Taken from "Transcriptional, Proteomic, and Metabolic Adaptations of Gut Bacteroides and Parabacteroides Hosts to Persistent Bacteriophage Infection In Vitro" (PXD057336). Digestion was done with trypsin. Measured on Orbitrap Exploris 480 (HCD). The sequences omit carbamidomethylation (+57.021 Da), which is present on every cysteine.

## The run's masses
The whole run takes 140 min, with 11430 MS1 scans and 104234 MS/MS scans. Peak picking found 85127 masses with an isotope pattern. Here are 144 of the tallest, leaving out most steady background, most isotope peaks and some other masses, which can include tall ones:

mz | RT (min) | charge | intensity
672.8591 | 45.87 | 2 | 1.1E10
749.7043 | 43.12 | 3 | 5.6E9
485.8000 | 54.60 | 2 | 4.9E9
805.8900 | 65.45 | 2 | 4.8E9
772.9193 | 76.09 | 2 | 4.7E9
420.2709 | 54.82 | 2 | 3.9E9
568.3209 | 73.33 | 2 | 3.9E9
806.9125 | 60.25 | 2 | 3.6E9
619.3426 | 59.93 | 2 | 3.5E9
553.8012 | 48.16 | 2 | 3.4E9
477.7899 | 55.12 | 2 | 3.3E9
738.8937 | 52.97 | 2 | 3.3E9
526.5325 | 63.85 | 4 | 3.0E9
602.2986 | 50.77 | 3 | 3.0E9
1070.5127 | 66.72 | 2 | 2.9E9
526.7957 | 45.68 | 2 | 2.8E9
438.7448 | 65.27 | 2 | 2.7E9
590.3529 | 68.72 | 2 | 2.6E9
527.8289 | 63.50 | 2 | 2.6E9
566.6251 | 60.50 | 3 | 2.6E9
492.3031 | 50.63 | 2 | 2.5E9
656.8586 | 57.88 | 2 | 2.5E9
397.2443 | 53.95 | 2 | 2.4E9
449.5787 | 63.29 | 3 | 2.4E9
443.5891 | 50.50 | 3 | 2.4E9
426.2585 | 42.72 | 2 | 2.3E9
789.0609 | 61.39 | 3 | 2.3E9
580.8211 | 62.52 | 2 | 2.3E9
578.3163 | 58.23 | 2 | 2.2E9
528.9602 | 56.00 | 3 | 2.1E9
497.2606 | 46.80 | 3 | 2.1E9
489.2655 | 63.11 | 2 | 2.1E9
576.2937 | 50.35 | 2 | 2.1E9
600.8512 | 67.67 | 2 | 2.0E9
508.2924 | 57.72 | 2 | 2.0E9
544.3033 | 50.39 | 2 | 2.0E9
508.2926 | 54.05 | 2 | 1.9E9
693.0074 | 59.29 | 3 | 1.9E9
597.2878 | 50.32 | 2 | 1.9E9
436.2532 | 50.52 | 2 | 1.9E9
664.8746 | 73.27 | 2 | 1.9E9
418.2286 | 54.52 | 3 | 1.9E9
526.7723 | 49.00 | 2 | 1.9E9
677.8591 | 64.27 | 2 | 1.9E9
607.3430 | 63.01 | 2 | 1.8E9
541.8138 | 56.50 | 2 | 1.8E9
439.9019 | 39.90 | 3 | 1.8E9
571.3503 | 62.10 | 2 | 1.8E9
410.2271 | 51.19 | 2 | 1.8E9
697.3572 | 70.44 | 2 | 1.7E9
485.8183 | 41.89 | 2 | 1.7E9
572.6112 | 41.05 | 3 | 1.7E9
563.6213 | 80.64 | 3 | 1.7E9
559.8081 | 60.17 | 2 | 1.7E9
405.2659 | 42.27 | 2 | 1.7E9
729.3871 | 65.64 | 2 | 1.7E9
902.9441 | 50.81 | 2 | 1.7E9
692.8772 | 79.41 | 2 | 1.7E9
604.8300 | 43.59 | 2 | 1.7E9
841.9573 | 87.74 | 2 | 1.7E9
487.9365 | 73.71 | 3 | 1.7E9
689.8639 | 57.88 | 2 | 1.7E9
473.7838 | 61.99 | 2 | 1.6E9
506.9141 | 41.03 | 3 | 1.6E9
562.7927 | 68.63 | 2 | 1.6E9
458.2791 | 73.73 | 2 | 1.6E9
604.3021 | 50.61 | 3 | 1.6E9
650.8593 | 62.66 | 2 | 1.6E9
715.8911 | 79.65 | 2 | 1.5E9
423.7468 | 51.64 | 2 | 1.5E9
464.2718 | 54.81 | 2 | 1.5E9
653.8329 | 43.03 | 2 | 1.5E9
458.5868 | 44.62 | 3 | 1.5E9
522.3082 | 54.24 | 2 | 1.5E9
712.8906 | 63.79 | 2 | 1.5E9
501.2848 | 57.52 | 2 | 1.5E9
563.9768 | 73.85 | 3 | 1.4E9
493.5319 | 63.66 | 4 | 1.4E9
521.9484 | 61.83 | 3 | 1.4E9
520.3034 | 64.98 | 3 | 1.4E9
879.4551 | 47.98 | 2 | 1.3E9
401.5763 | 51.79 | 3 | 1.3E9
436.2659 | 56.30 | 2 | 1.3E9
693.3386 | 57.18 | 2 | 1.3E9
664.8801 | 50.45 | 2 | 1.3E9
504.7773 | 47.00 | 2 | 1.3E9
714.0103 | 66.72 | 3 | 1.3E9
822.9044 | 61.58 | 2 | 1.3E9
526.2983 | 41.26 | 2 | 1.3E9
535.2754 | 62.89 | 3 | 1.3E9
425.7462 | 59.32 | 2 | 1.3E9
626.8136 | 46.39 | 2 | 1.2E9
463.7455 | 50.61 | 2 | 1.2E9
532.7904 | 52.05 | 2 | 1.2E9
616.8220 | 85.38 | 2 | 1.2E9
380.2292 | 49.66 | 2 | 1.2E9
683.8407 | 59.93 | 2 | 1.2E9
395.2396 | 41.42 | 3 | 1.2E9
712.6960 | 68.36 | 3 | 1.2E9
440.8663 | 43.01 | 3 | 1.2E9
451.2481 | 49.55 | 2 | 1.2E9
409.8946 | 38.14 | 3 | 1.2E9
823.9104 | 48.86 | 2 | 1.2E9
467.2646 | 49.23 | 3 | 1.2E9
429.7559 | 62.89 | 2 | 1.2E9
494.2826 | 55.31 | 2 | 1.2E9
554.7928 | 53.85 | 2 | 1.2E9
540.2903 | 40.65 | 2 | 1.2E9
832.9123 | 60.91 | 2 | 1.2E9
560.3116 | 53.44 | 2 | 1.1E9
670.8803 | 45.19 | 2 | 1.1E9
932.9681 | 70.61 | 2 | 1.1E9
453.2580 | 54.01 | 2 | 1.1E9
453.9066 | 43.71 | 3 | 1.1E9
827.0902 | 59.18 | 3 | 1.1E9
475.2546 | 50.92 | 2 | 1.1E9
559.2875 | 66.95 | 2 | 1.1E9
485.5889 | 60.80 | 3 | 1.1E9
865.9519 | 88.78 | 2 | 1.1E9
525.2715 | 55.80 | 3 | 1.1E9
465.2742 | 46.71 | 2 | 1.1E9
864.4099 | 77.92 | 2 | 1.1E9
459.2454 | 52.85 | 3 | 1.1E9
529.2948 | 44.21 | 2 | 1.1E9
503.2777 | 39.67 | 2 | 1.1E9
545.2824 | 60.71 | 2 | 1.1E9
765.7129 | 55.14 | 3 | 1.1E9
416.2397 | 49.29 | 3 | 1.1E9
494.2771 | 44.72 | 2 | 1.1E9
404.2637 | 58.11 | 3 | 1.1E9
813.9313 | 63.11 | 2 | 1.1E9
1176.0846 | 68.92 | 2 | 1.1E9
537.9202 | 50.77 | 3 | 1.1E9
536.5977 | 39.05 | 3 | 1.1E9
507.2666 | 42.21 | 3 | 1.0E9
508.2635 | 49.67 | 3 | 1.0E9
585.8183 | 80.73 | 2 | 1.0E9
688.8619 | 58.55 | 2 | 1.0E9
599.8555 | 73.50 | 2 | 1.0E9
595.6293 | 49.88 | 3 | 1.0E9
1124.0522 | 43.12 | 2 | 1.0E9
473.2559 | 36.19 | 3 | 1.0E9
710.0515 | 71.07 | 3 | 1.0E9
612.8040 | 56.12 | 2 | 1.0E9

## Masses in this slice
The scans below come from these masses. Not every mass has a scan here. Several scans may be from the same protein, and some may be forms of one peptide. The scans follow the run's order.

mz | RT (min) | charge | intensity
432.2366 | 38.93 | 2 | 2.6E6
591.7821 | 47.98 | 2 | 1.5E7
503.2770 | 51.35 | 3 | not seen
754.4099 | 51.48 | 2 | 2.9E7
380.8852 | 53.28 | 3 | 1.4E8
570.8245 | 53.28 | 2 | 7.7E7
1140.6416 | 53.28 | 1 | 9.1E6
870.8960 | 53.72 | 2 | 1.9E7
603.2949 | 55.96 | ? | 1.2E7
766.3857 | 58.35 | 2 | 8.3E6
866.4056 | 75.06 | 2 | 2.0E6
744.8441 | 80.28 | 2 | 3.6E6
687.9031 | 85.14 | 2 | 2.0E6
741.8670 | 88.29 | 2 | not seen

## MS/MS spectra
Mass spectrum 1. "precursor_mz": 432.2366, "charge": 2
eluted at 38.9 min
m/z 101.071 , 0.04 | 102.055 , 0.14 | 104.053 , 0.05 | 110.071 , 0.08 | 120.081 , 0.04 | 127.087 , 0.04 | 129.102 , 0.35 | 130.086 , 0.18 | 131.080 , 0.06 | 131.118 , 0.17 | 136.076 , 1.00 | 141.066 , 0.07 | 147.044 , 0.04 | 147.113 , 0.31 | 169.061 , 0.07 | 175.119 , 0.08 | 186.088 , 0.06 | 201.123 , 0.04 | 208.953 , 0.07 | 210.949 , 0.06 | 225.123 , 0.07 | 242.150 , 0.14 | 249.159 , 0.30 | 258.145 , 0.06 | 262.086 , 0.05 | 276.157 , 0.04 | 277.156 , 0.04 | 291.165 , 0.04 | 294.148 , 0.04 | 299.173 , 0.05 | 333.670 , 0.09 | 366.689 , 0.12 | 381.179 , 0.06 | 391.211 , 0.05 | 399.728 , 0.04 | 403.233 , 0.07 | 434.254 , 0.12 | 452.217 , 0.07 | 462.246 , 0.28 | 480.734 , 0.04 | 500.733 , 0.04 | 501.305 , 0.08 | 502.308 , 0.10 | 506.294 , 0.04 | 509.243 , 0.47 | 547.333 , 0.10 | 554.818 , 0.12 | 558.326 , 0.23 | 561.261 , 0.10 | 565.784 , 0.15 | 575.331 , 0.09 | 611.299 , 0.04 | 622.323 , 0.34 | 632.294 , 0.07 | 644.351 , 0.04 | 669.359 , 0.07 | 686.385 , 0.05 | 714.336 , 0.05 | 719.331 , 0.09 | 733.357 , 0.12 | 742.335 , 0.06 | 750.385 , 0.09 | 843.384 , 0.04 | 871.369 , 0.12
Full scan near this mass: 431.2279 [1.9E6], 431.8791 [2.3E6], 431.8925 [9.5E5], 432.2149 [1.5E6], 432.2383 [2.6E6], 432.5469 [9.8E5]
Peptide matches:
1. IQGLASM[+15.9949]K (near certain, 98%)
Source protein: Antibiotic biosynthesis monooxygenase (HMPREF2531_00417, A0A139LU37, Bacteroides intestinalis)
Assignments: 101.071 (imm(Q)); 104.053 (imm(M)); 129.102 (y1-H2O); 130.086 (y1-NH3); 147.113 (y1); 225.123 (b2-NH3); 242.150 (b2); 294.148 (y2); 299.173 (b3); 366.689 (y7-H2O++); 381.179 (y3); 452.217 (y4); 501.305 (y5-CH4SO); 558.326 (y6-CH4SO); 622.323 (y6); 686.385 (y7-CH4SO); 733.357 (y7-NH3); 750.385 (y7)
Probable co-eluting peptide: RFSALSANDNAK (3+, m/z 431.89): 391.211 (b3); 462.246 (b4); 561.261 (y5); 575.331 (b5); 719.331 (y7)

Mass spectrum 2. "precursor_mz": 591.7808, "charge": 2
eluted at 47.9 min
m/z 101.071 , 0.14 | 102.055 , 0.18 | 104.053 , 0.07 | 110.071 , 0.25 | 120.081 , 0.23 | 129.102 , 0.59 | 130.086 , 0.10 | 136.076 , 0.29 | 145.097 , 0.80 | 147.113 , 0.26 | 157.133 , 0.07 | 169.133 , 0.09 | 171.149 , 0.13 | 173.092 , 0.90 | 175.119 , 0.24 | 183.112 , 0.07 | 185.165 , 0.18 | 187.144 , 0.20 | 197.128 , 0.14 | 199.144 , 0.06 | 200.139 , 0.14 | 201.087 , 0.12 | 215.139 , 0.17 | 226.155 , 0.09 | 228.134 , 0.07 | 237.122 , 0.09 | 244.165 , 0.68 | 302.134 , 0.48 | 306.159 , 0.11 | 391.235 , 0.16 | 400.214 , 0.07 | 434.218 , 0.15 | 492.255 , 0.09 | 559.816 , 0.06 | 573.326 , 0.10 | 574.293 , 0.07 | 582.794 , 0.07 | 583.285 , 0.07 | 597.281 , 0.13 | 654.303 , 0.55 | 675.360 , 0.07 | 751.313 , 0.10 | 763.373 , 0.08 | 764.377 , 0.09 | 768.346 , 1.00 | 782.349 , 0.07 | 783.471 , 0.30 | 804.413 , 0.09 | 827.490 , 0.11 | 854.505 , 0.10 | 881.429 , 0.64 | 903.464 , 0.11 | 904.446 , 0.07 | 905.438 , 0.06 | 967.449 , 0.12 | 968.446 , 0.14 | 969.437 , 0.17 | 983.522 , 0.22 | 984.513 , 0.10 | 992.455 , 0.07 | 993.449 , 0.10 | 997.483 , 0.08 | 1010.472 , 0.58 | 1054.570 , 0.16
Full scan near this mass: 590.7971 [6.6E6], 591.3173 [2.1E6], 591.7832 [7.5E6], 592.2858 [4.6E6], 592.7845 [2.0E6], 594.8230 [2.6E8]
Peptide matches:
1. TAELNGYQMR (near certain, 99%)
Source protein: UDP-glucose 6-dehydrogenase (DWX27_05155, A0AAQ0RSR9, Bacteroides intestinalis)
Assignments: 101.071 (imm(Q)); 102.055 (imm(E)); 104.053 (imm(M)); 136.076 (imm(Y)); 145.097 (a2); 173.092 (b2); 175.119 (y1); 200.139 (internal LN-CO); 201.087 (internal AE); 228.134 (internal LN); 302.134 (b3); 306.159 (y2); 434.218 (y3); 597.281 (y4); 654.303 (y5); 751.313 (y6-NH3); 768.346 (y6); 881.429 (y7); 992.455 (y8-H2O); 993.449 (y8-NH3); 1010.472 (y8)

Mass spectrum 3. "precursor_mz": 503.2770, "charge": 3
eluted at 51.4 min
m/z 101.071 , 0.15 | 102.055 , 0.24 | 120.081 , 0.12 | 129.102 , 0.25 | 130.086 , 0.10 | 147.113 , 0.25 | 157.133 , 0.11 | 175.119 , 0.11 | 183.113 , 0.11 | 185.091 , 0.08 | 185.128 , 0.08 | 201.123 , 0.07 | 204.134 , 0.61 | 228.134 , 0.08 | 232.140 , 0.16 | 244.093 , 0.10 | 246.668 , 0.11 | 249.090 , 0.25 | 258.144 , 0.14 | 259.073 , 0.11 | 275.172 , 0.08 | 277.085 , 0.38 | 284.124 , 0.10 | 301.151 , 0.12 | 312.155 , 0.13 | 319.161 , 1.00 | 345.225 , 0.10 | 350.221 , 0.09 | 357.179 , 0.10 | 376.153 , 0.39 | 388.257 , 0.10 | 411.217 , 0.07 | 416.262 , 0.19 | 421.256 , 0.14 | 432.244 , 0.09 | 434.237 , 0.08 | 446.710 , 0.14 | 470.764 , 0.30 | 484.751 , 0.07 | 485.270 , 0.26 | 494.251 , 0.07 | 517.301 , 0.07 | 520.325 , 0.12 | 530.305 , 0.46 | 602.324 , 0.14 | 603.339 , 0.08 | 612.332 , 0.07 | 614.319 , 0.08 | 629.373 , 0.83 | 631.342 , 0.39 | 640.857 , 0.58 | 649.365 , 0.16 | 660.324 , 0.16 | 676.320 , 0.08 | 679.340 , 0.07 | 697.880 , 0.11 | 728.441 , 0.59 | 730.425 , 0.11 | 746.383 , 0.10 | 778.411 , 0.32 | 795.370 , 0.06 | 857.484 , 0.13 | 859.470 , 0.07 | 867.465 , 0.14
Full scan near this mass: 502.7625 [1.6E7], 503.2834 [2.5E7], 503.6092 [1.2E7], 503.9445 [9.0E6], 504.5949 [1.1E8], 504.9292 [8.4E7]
Peptide matches:
1. VLHAVEEVNELQK (near certain, 99%)
Source protein: UDP-glucose 6-dehydrogenase (DWX27_05155, A0AAQ0RSR9, Bacteroides intestinalis)
Assignments: 101.071 (imm(Q)); 102.055 (imm(E)); 129.102 (y1-H2O); 130.086 (y1-NH3); 147.113 (y1); 258.144 (y2-NH3); 275.172 (y2); 350.221 (b3); 388.257 (y3); 421.256 (b4); 517.301 (y4); 520.325 (b5); 614.319 (y5-NH3); 631.342 (y5); 649.365 (b6); 778.411 (b7); 859.470 (b8-H2O)
Probable co-eluting peptide: M[+15.9949]EVVNALGR (2+, m/z 502.76): 175.119 (y1); 232.140 (y2); 277.085 (b2); 345.225 (y3); 376.153 (b3); 416.262 (y4); 530.305 (y5); 629.373 (y6); 728.441 (y7); 857.484 (y8)

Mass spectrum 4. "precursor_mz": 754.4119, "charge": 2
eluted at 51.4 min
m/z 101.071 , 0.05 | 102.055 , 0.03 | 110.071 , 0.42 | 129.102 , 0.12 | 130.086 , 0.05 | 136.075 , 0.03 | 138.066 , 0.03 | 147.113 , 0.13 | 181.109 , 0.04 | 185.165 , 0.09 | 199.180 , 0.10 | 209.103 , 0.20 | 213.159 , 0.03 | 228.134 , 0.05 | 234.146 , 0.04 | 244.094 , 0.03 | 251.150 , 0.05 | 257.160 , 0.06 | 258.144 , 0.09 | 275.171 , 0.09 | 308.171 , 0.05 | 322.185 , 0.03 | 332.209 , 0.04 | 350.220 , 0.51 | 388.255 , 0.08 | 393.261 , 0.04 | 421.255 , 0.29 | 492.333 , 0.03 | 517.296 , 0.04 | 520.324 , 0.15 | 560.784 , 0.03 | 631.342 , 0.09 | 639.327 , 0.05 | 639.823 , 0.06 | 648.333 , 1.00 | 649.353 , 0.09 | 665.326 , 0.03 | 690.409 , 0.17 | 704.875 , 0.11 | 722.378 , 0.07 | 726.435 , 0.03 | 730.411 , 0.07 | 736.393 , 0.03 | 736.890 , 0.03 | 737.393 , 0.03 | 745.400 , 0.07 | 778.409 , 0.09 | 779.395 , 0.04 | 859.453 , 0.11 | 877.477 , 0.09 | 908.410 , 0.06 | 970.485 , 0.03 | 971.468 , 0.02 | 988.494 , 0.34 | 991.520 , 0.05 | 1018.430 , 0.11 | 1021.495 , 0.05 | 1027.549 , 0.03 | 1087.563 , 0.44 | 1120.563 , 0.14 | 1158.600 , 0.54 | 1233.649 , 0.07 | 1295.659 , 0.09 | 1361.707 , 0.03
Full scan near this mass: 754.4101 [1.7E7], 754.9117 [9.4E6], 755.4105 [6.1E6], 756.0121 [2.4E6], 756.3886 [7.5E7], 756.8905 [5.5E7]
The same neutral mass as scan 3, in a different charge state and at about the same time. Shared peaks include scan 3's b4, b5, b7, y1, y2, y3, y4 and y5.
Peptide matches:
1. VLHAVEEVNELQK (near certain, 99%)
Source protein: UDP-glucose 6-dehydrogenase (DWX27_05155, A0AAQ0RSR9, Bacteroides intestinalis)
Assignments: 101.071 (imm(Q)); 102.055 (imm(E)); 110.071 (imm(H)); 129.102 (y1-H2O); 130.086 (y1-NH3); 147.113 (y1); 181.109 (internal HA-CO); 185.165 (a2); 209.103 (internal HA); 213.159 (b2); 244.094 (internal NE); 251.150 (internal LH); 257.160 (y2-H2O); 258.144 (y2-NH3); 275.171 (y2); 308.171 (internal HAV); 322.185 (internal LHA); 332.209 (b3-H2O); 350.220 (b3); 388.255 (y3); 393.261 (a4); 421.255 (b4); 492.333 (a5); 517.296 (y4); 520.324 (b5); 560.784 (b10++); 631.342 (y5); 639.327 (y11-H2O++); 639.823 (y11-NH3++); 648.333 (y11++); 704.875 (y12++); 730.411 (y6); 745.400 (p-H2O++); 778.409 (b7); 859.453 (y7); 877.477 (b8); 970.485 (y8-H2O); 971.468 (y8-NH3); 988.494 (y8); 991.520 (b9); 1087.563 (y9); 1120.563 (b10); 1158.600 (y10); 1233.649 (b11); 1295.659 (y11); 1361.707 (b12)

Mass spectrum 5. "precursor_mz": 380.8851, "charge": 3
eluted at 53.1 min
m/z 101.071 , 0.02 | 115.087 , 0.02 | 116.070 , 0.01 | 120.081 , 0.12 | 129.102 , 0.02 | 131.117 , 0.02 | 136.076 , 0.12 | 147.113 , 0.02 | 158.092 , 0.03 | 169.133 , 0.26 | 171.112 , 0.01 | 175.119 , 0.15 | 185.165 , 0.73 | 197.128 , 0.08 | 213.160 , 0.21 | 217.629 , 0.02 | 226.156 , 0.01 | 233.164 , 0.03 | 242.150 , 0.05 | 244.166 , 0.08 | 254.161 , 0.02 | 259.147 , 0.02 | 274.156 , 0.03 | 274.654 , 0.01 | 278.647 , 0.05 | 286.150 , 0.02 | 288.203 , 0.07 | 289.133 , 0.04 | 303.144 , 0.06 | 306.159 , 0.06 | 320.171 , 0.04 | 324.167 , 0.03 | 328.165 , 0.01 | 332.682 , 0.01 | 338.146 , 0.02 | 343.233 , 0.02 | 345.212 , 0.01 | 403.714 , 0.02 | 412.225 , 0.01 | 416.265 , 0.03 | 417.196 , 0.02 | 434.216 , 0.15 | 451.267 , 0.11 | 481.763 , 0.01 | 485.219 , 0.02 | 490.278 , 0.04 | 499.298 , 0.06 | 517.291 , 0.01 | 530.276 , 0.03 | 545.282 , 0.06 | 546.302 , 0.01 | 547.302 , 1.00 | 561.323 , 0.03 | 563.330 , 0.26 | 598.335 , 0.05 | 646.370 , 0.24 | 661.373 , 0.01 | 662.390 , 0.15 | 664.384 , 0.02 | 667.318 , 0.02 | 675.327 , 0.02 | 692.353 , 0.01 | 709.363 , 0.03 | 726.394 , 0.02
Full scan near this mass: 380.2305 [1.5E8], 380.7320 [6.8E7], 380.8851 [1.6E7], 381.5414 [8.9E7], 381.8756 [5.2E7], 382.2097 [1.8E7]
Peptide matches:
1. AEHFVTLVPK (very likely, 90%)
Source protein: Antibiotic biosynthesis monooxygenase (HMPREF2531_00417, A0A139LU37, Bacteroides intestinalis)
Assignments: 120.081 (imm(F)); 129.102 (y1-H2O); 147.113 (y1); 226.156 (y2-H2O); 244.166 (y2); 338.146 (b3); 343.233 (y3); 485.219 (b4); 667.318 (b6-H2O)
Probable co-eluting peptide: YRPQFYLR (3+, m/z 381.54): 175.119 (y1); 288.203 (y2); 320.171 (b2); 451.267 (y3); 545.282 (b4); 598.335 (y4); 692.353 (b5); 726.394 (y5)

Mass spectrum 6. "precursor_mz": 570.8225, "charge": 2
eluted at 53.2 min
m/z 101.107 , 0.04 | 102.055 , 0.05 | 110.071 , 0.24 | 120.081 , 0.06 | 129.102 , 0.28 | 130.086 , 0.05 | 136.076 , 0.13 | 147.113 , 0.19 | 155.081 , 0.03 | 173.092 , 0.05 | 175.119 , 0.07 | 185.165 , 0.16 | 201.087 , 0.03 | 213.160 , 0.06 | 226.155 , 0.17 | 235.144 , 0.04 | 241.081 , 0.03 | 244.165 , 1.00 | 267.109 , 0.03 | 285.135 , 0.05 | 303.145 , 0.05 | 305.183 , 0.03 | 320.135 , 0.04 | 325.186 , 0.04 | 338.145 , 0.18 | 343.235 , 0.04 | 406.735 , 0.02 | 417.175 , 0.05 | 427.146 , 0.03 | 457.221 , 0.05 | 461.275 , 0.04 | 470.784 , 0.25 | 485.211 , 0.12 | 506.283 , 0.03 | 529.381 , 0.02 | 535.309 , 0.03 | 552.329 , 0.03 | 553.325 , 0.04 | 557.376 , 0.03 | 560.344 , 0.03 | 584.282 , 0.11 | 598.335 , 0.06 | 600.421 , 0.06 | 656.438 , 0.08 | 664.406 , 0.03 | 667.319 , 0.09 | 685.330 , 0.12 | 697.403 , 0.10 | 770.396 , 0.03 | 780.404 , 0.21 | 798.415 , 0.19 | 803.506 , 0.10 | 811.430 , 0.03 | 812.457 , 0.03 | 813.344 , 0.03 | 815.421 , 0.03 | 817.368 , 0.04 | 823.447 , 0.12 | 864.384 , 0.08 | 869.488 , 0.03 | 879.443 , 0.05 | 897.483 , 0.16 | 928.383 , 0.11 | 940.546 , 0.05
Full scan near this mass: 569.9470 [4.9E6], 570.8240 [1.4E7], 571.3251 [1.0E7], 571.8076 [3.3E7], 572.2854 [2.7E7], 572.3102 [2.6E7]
The same neutral mass as scan 5, at another charge and at about the same time. The peaks in common include that scan's b3, b4, y1, y2 and y3.
Peptide matches:
1. AEHFVTLVPK (near certain, 99%)
Source protein: Antibiotic biosynthesis monooxygenase (HMPREF2531_00417, A0A139LU37, Bacteroides intestinalis)
Assignments: 101.107 (imm(K)); 102.055 (imm(E)); 110.071 (imm(H)); 120.081 (imm(F)); 129.102 (y1-H2O); 130.086 (y1-NH3); 147.113 (y1); 173.092 (a2); 185.165 (internal LV-CO); 201.087 (b2); 213.160 (internal LV); 226.155 (y2-H2O); 244.165 (y2); 267.109 (internal EH); 285.135 (internal HF); 320.135 (b3-H2O); 338.145 (b3); 343.235 (y3); 457.221 (a4); 461.275 (internal FVTL); 470.784 (y8++); 485.211 (b4); 535.309 (y9++); 584.282 (b5); 656.438 (y6); 667.319 (b6-H2O); 685.330 (b6); 780.404 (b7-H2O); 798.415 (b7); 803.506 (y7); 869.488 (a8); 897.483 (b8)

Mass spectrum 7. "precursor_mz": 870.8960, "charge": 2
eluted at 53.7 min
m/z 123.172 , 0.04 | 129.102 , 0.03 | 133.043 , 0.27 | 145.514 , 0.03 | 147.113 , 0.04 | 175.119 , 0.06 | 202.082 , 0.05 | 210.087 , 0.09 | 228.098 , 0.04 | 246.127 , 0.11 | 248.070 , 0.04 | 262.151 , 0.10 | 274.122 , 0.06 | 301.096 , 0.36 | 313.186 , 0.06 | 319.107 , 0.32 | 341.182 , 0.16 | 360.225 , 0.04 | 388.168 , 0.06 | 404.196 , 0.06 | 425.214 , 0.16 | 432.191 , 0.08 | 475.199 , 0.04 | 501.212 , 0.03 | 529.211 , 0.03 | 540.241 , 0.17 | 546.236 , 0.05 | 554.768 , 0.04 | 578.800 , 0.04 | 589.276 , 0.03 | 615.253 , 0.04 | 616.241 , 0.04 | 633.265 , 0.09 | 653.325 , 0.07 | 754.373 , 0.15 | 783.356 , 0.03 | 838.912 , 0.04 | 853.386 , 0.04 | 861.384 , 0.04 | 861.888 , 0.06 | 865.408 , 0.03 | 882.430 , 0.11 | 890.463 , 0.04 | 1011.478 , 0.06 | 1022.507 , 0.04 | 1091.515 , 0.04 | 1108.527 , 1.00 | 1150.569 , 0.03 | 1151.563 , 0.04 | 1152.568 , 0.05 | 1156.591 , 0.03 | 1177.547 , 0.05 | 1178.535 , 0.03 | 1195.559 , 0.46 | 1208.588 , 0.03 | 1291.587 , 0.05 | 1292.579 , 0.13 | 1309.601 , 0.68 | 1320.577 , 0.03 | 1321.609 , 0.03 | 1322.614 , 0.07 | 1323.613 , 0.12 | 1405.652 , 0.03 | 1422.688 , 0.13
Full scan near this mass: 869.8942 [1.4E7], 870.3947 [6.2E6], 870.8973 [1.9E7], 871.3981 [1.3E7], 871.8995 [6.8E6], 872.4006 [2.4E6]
Peptide matches:
1. ASCINSPEQTIDYSR (near certain, 99%)
Source protein: Electron transport protein YccM (yccM_1, A0A6N2TVV1, Bacteroides intestinalis)
Assignments: 133.043 (imm(C(cam))); 175.119 (y1); 202.082 (internal NS); 246.127 (internal CI-CO); 248.070 (internal SC); 262.151 (y2); 274.122 (internal CI); 301.096 (b3-H2O); 319.107 (b3); 388.168 (internal CIN); 404.196 (a4); 425.214 (y3); 432.191 (b4); 475.199 (internal SCIN); 529.211 (b5-NH3); 540.241 (y4); 546.236 (b5); 554.768 (y9++); 589.276 (y10-H2O++); 615.253 (b6-H2O); 616.241 (b6-NH3); 633.265 (b6); 653.325 (y5); 754.373 (y6); 783.356 (y13-NH3++); 861.888 (p-H2O++); 865.408 (y7-NH3); 882.430 (y7); 1011.478 (y8); 1108.527 (y9); 1177.547 (y10-H2O); 1178.535 (y10-NH3); 1195.559 (y10); 1291.587 (y11-H2O); 1292.579 (y11-NH3); 1309.601 (y11); 1405.652 (y12-NH3); 1422.688 (y12)

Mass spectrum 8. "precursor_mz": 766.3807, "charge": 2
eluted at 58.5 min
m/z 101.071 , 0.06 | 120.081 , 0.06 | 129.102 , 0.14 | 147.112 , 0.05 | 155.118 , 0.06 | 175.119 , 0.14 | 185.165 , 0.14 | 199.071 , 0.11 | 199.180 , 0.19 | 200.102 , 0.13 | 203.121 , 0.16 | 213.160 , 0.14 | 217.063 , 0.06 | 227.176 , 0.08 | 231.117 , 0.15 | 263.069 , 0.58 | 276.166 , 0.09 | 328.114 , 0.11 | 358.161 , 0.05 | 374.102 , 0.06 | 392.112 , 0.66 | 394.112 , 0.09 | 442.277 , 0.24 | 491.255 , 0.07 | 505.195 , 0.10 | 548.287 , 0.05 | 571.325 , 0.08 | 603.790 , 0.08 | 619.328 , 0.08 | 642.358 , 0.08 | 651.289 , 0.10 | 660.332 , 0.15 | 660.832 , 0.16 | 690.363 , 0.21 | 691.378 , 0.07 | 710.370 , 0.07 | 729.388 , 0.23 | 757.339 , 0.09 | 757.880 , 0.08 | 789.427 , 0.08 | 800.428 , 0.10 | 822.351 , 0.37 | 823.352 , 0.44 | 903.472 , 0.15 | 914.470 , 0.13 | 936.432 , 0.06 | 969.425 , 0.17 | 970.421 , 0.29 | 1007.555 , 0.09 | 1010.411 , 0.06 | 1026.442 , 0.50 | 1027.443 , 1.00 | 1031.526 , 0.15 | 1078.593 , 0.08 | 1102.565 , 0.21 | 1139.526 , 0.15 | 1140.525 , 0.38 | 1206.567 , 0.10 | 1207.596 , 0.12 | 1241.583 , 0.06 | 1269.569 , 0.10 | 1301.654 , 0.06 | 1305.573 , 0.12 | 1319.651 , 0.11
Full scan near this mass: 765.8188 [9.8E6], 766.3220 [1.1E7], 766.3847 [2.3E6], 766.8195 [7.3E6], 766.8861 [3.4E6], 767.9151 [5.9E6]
Peptide matches:
1. VMAQAQNVAAAAAGMK (very likely, 90%)
Source protein: Electron transport protein YccM (yccM_1, A0A6N2TVV1, Bacteroides intestinalis)
Assignments: 101.071 (imm(Q)); 129.102 (y1-H2O); 147.112 (y1); 203.121 (a2); 231.117 (b2); 548.287 (y6); 619.328 (y7); 690.363 (y8); 757.880 (p-NH3++); 789.427 (y9); 903.472 (y10); 1031.526 (y11); 1102.565 (y12); 1301.654 (y14)
Probable co-eluting peptide: ILDEM[+15.9949]NASAEPVRA (2+, m/z 766.37): 227.176 (b2); 442.277 (y4); 642.358 (y6); 729.388 (y7); 800.428 (y8); 914.470 (y9); 1305.573 (y12)

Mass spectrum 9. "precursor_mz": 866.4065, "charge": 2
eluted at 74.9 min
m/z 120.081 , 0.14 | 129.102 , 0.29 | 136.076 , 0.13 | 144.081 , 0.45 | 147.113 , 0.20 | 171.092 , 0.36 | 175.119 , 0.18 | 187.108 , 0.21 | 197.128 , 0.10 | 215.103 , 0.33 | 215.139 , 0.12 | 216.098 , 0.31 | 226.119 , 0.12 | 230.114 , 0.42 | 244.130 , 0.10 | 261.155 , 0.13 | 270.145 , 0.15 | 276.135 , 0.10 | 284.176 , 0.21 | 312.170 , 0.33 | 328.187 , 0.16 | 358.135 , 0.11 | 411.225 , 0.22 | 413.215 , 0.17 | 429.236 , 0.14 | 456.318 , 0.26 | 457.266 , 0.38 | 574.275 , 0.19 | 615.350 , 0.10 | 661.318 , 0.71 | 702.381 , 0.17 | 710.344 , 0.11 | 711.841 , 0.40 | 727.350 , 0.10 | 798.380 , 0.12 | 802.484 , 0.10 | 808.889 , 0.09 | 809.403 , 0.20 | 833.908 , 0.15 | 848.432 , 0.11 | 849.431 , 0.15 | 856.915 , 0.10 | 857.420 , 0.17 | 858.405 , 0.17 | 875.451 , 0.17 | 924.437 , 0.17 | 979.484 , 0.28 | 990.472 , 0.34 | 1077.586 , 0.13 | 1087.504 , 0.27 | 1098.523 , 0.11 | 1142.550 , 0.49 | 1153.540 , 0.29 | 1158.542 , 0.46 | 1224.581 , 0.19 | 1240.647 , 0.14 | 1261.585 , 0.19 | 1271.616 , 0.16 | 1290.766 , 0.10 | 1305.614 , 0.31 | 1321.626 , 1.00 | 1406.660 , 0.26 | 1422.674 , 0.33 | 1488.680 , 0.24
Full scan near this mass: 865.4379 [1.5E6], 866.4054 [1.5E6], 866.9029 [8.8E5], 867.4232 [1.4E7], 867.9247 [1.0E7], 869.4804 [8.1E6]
Peptide matches:
1. DKGCIAYDVFESATR (near certain, 99%)
Source protein: Antibiotic biosynthesis monooxygenase (HMPREF2531_00417, A0A139LU37, Bacteroides intestinalis)
Assignments: 120.081 (imm(F)); 136.076 (imm(Y)); 175.119 (y1); 226.119 (b2-H2O); 244.130 (b2); 574.275 (b5); 710.344 (y6); 808.889 (y14++); 809.403 (y7); 924.437 (y8); 1087.504 (y9); 1158.542 (y10); 1271.616 (y11); 1488.680 (y13)

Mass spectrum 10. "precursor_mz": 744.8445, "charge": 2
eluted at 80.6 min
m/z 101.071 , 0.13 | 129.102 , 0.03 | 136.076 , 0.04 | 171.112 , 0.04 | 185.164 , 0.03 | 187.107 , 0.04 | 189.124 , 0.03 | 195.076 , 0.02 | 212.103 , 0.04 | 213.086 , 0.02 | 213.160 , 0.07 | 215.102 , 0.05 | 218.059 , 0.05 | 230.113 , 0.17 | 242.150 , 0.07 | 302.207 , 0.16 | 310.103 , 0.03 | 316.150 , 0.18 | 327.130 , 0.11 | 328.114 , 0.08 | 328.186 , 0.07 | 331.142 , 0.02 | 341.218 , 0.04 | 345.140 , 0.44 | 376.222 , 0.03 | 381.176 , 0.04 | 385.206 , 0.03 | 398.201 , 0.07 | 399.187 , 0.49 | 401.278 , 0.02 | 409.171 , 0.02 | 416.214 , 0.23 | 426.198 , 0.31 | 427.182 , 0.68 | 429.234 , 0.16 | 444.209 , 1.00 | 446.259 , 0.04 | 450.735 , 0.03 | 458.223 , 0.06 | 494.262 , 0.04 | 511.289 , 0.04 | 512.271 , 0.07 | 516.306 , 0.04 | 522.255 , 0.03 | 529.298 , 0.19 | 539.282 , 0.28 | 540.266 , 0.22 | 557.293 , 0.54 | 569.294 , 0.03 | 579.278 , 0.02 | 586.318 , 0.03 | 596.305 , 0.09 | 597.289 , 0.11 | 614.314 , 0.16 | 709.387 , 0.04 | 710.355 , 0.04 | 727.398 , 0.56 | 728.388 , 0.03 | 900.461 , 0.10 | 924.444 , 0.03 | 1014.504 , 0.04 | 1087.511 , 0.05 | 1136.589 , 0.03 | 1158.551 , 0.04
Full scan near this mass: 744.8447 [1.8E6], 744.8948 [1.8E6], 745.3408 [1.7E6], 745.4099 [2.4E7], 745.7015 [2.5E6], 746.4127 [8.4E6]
Against scan 9, this peptide measures about 243.12 Da lighter. Shared peaks include scan 9's y6, y8, y9 and y10. Moved by the same mass: scan 9's b5 to 331.142 (b3 here).
Peptide matches:
1. GCIAYDVFESATR (very likely, 90%)
Source protein: Antibiotic biosynthesis monooxygenase (HMPREF2531_00417, A0A139LU37, Bacteroides intestinalis)
Assignments: 136.076 (imm(Y)); 218.059 (b2); 331.142 (b3); 710.355 (y6); 924.444 (y8); 1087.511 (y9); 1158.551 (y10)

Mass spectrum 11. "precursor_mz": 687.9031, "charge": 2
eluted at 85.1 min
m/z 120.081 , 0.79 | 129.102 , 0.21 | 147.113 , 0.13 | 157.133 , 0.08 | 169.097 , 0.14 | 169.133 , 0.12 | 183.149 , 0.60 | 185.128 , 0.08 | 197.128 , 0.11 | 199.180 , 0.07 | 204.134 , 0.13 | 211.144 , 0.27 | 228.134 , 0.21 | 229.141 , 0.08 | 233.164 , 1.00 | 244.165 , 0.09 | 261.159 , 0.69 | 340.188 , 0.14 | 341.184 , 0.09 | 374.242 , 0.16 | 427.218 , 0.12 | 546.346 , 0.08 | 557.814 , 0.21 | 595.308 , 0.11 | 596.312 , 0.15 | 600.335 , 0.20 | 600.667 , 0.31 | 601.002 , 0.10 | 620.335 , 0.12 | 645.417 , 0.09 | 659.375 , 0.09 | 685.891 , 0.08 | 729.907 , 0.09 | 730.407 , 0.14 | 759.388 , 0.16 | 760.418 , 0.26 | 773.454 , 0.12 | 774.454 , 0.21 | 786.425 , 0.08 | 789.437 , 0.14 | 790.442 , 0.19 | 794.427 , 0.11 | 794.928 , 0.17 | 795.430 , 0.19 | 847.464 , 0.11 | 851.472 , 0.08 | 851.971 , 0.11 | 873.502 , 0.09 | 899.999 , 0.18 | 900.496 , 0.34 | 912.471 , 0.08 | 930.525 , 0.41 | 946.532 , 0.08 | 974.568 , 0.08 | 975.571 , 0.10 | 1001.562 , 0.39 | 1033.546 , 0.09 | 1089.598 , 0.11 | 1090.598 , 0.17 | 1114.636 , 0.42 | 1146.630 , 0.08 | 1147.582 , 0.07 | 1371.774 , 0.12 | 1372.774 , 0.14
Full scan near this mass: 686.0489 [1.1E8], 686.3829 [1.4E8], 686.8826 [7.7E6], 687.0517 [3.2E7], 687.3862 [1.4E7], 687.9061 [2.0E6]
Peptide matches:
1. FLLAGLTTAAATPK (near certain, 99%)
Source protein: Electron transport protein YccM (yccM_1, A0A6N2TVV1, Bacteroides intestinalis)
Assignments: 120.081 (imm(F)); 129.102 (y1-H2O); 147.113 (y1); 233.164 (a2); 244.165 (y2); 261.159 (b2); 341.184 (internal AATP); 374.242 (b3); 659.375 (y7); 760.418 (y8); 873.502 (y9); 930.525 (y10); 1001.562 (y11); 1114.636 (y12)

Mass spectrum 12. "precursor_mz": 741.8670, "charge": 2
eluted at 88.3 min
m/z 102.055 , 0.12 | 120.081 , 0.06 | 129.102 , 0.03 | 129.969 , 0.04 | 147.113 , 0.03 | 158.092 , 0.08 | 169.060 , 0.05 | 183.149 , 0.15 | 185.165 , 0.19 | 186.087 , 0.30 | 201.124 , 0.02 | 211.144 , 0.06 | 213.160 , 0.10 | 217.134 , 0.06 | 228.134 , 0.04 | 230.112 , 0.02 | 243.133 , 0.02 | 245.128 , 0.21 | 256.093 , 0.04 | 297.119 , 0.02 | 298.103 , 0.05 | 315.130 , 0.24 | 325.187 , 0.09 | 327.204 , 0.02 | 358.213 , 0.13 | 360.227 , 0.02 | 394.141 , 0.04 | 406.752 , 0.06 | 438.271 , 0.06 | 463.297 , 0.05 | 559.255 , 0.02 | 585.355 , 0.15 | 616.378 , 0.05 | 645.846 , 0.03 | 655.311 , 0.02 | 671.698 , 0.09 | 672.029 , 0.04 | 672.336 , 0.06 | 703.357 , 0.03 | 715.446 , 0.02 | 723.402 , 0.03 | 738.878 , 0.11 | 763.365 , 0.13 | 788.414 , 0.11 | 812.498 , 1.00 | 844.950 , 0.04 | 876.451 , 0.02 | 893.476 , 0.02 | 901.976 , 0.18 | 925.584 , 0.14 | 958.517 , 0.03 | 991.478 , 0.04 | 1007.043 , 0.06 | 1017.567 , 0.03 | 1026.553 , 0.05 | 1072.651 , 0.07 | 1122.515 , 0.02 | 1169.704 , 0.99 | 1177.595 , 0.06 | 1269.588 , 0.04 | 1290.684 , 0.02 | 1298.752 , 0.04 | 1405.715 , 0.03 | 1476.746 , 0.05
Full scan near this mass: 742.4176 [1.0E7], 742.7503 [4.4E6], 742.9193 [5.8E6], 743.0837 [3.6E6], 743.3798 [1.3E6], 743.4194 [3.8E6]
Peptide matches:
1. VIFMDIPSAEMTK picked at isotope +1 (likely, 80%)
2. anything else (long shot, 20%)
Source protein: UDP-glucose 6-dehydrogenase (DWX27_05155, A0AAQ0RSR9, Bacteroides intestinalis), if the peptide is right
Assignments: 102.055 (imm(E)); 120.081 (imm(F)); 129.102 (y1-H2O); 147.113 (y1); 185.165 (a2); 213.160 (b2); 360.227 (b3); 763.365 (y7); 876.451 (y8); 991.478 (y9); 1122.515 (y10); 1269.588 (y11)

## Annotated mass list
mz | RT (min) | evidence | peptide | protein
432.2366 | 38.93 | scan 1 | IQGLASM[+15.9949]K | Antibiotic biosynthesis monooxygenase (A0A139LU37)
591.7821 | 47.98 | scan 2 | TAELNGYQMR | UDP-glucose 6-dehydrogenase (A0AAQ0RSR9)
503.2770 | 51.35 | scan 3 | VLHAVEEVNELQK | UDP-glucose 6-dehydrogenase (A0AAQ0RSR9)
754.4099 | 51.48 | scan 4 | VLHAVEEVNELQK | UDP-glucose 6-dehydrogenase (A0AAQ0RSR9)
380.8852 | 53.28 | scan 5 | AEHFVTLVPK | Antibiotic biosynthesis monooxygenase (A0A139LU37)
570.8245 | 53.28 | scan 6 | AEHFVTLVPK | Antibiotic biosynthesis monooxygenase (A0A139LU37)
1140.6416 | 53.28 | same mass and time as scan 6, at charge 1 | AEHFVTLVPK | Antibiotic biosynthesis monooxygenase (A0A139LU37)
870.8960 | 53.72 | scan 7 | ASCINSPEQTIDYSR | Electron transport protein YccM (A0A6N2TVV1)
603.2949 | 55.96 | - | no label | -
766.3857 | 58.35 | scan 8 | VMAQAQNVAAAAAGMK | Electron transport protein YccM (A0A6N2TVV1)
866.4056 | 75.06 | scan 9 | DKGCIAYDVFESATR | Antibiotic biosynthesis monooxygenase (A0A139LU37)
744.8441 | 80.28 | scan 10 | GCIAYDVFESATR | Antibiotic biosynthesis monooxygenase (A0A139LU37)
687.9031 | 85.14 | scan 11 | FLLAGLTTAAATPK | Electron transport protein YccM (A0A6N2TVV1)
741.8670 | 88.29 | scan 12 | VIFMDIPSAEMTK picked at isotope +1 (uncertain) | UDP-glucose 6-dehydrogenase (A0AAQ0RSR9), if the peptide is right

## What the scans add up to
- Scans 1, 5, 6, 9 and 10: 4 peptides of Antibiotic biosynthesis monooxygenase (HMPREF2531_00417, A0A139LU37, Bacteroides intestinalis). These scans cover residues 32-46 and 68-85 of its 91 residues.
- Scans 2, 3 and 4: 2 peptides of UDP-glucose 6-dehydrogenase (DWX27_05155, A0AAQ0RSR9, Bacteroides intestinalis). These scans cover residues 277-299 of its 437 residues. Scan 12 may belong here too.
- Scans 7, 8 and 11: 3 peptides of Electron transport protein YccM (yccM_1, A0A6N2TVV1, Bacteroides intestinalis). These scans cover residues 238-252 and 288-317 of its 505 residues.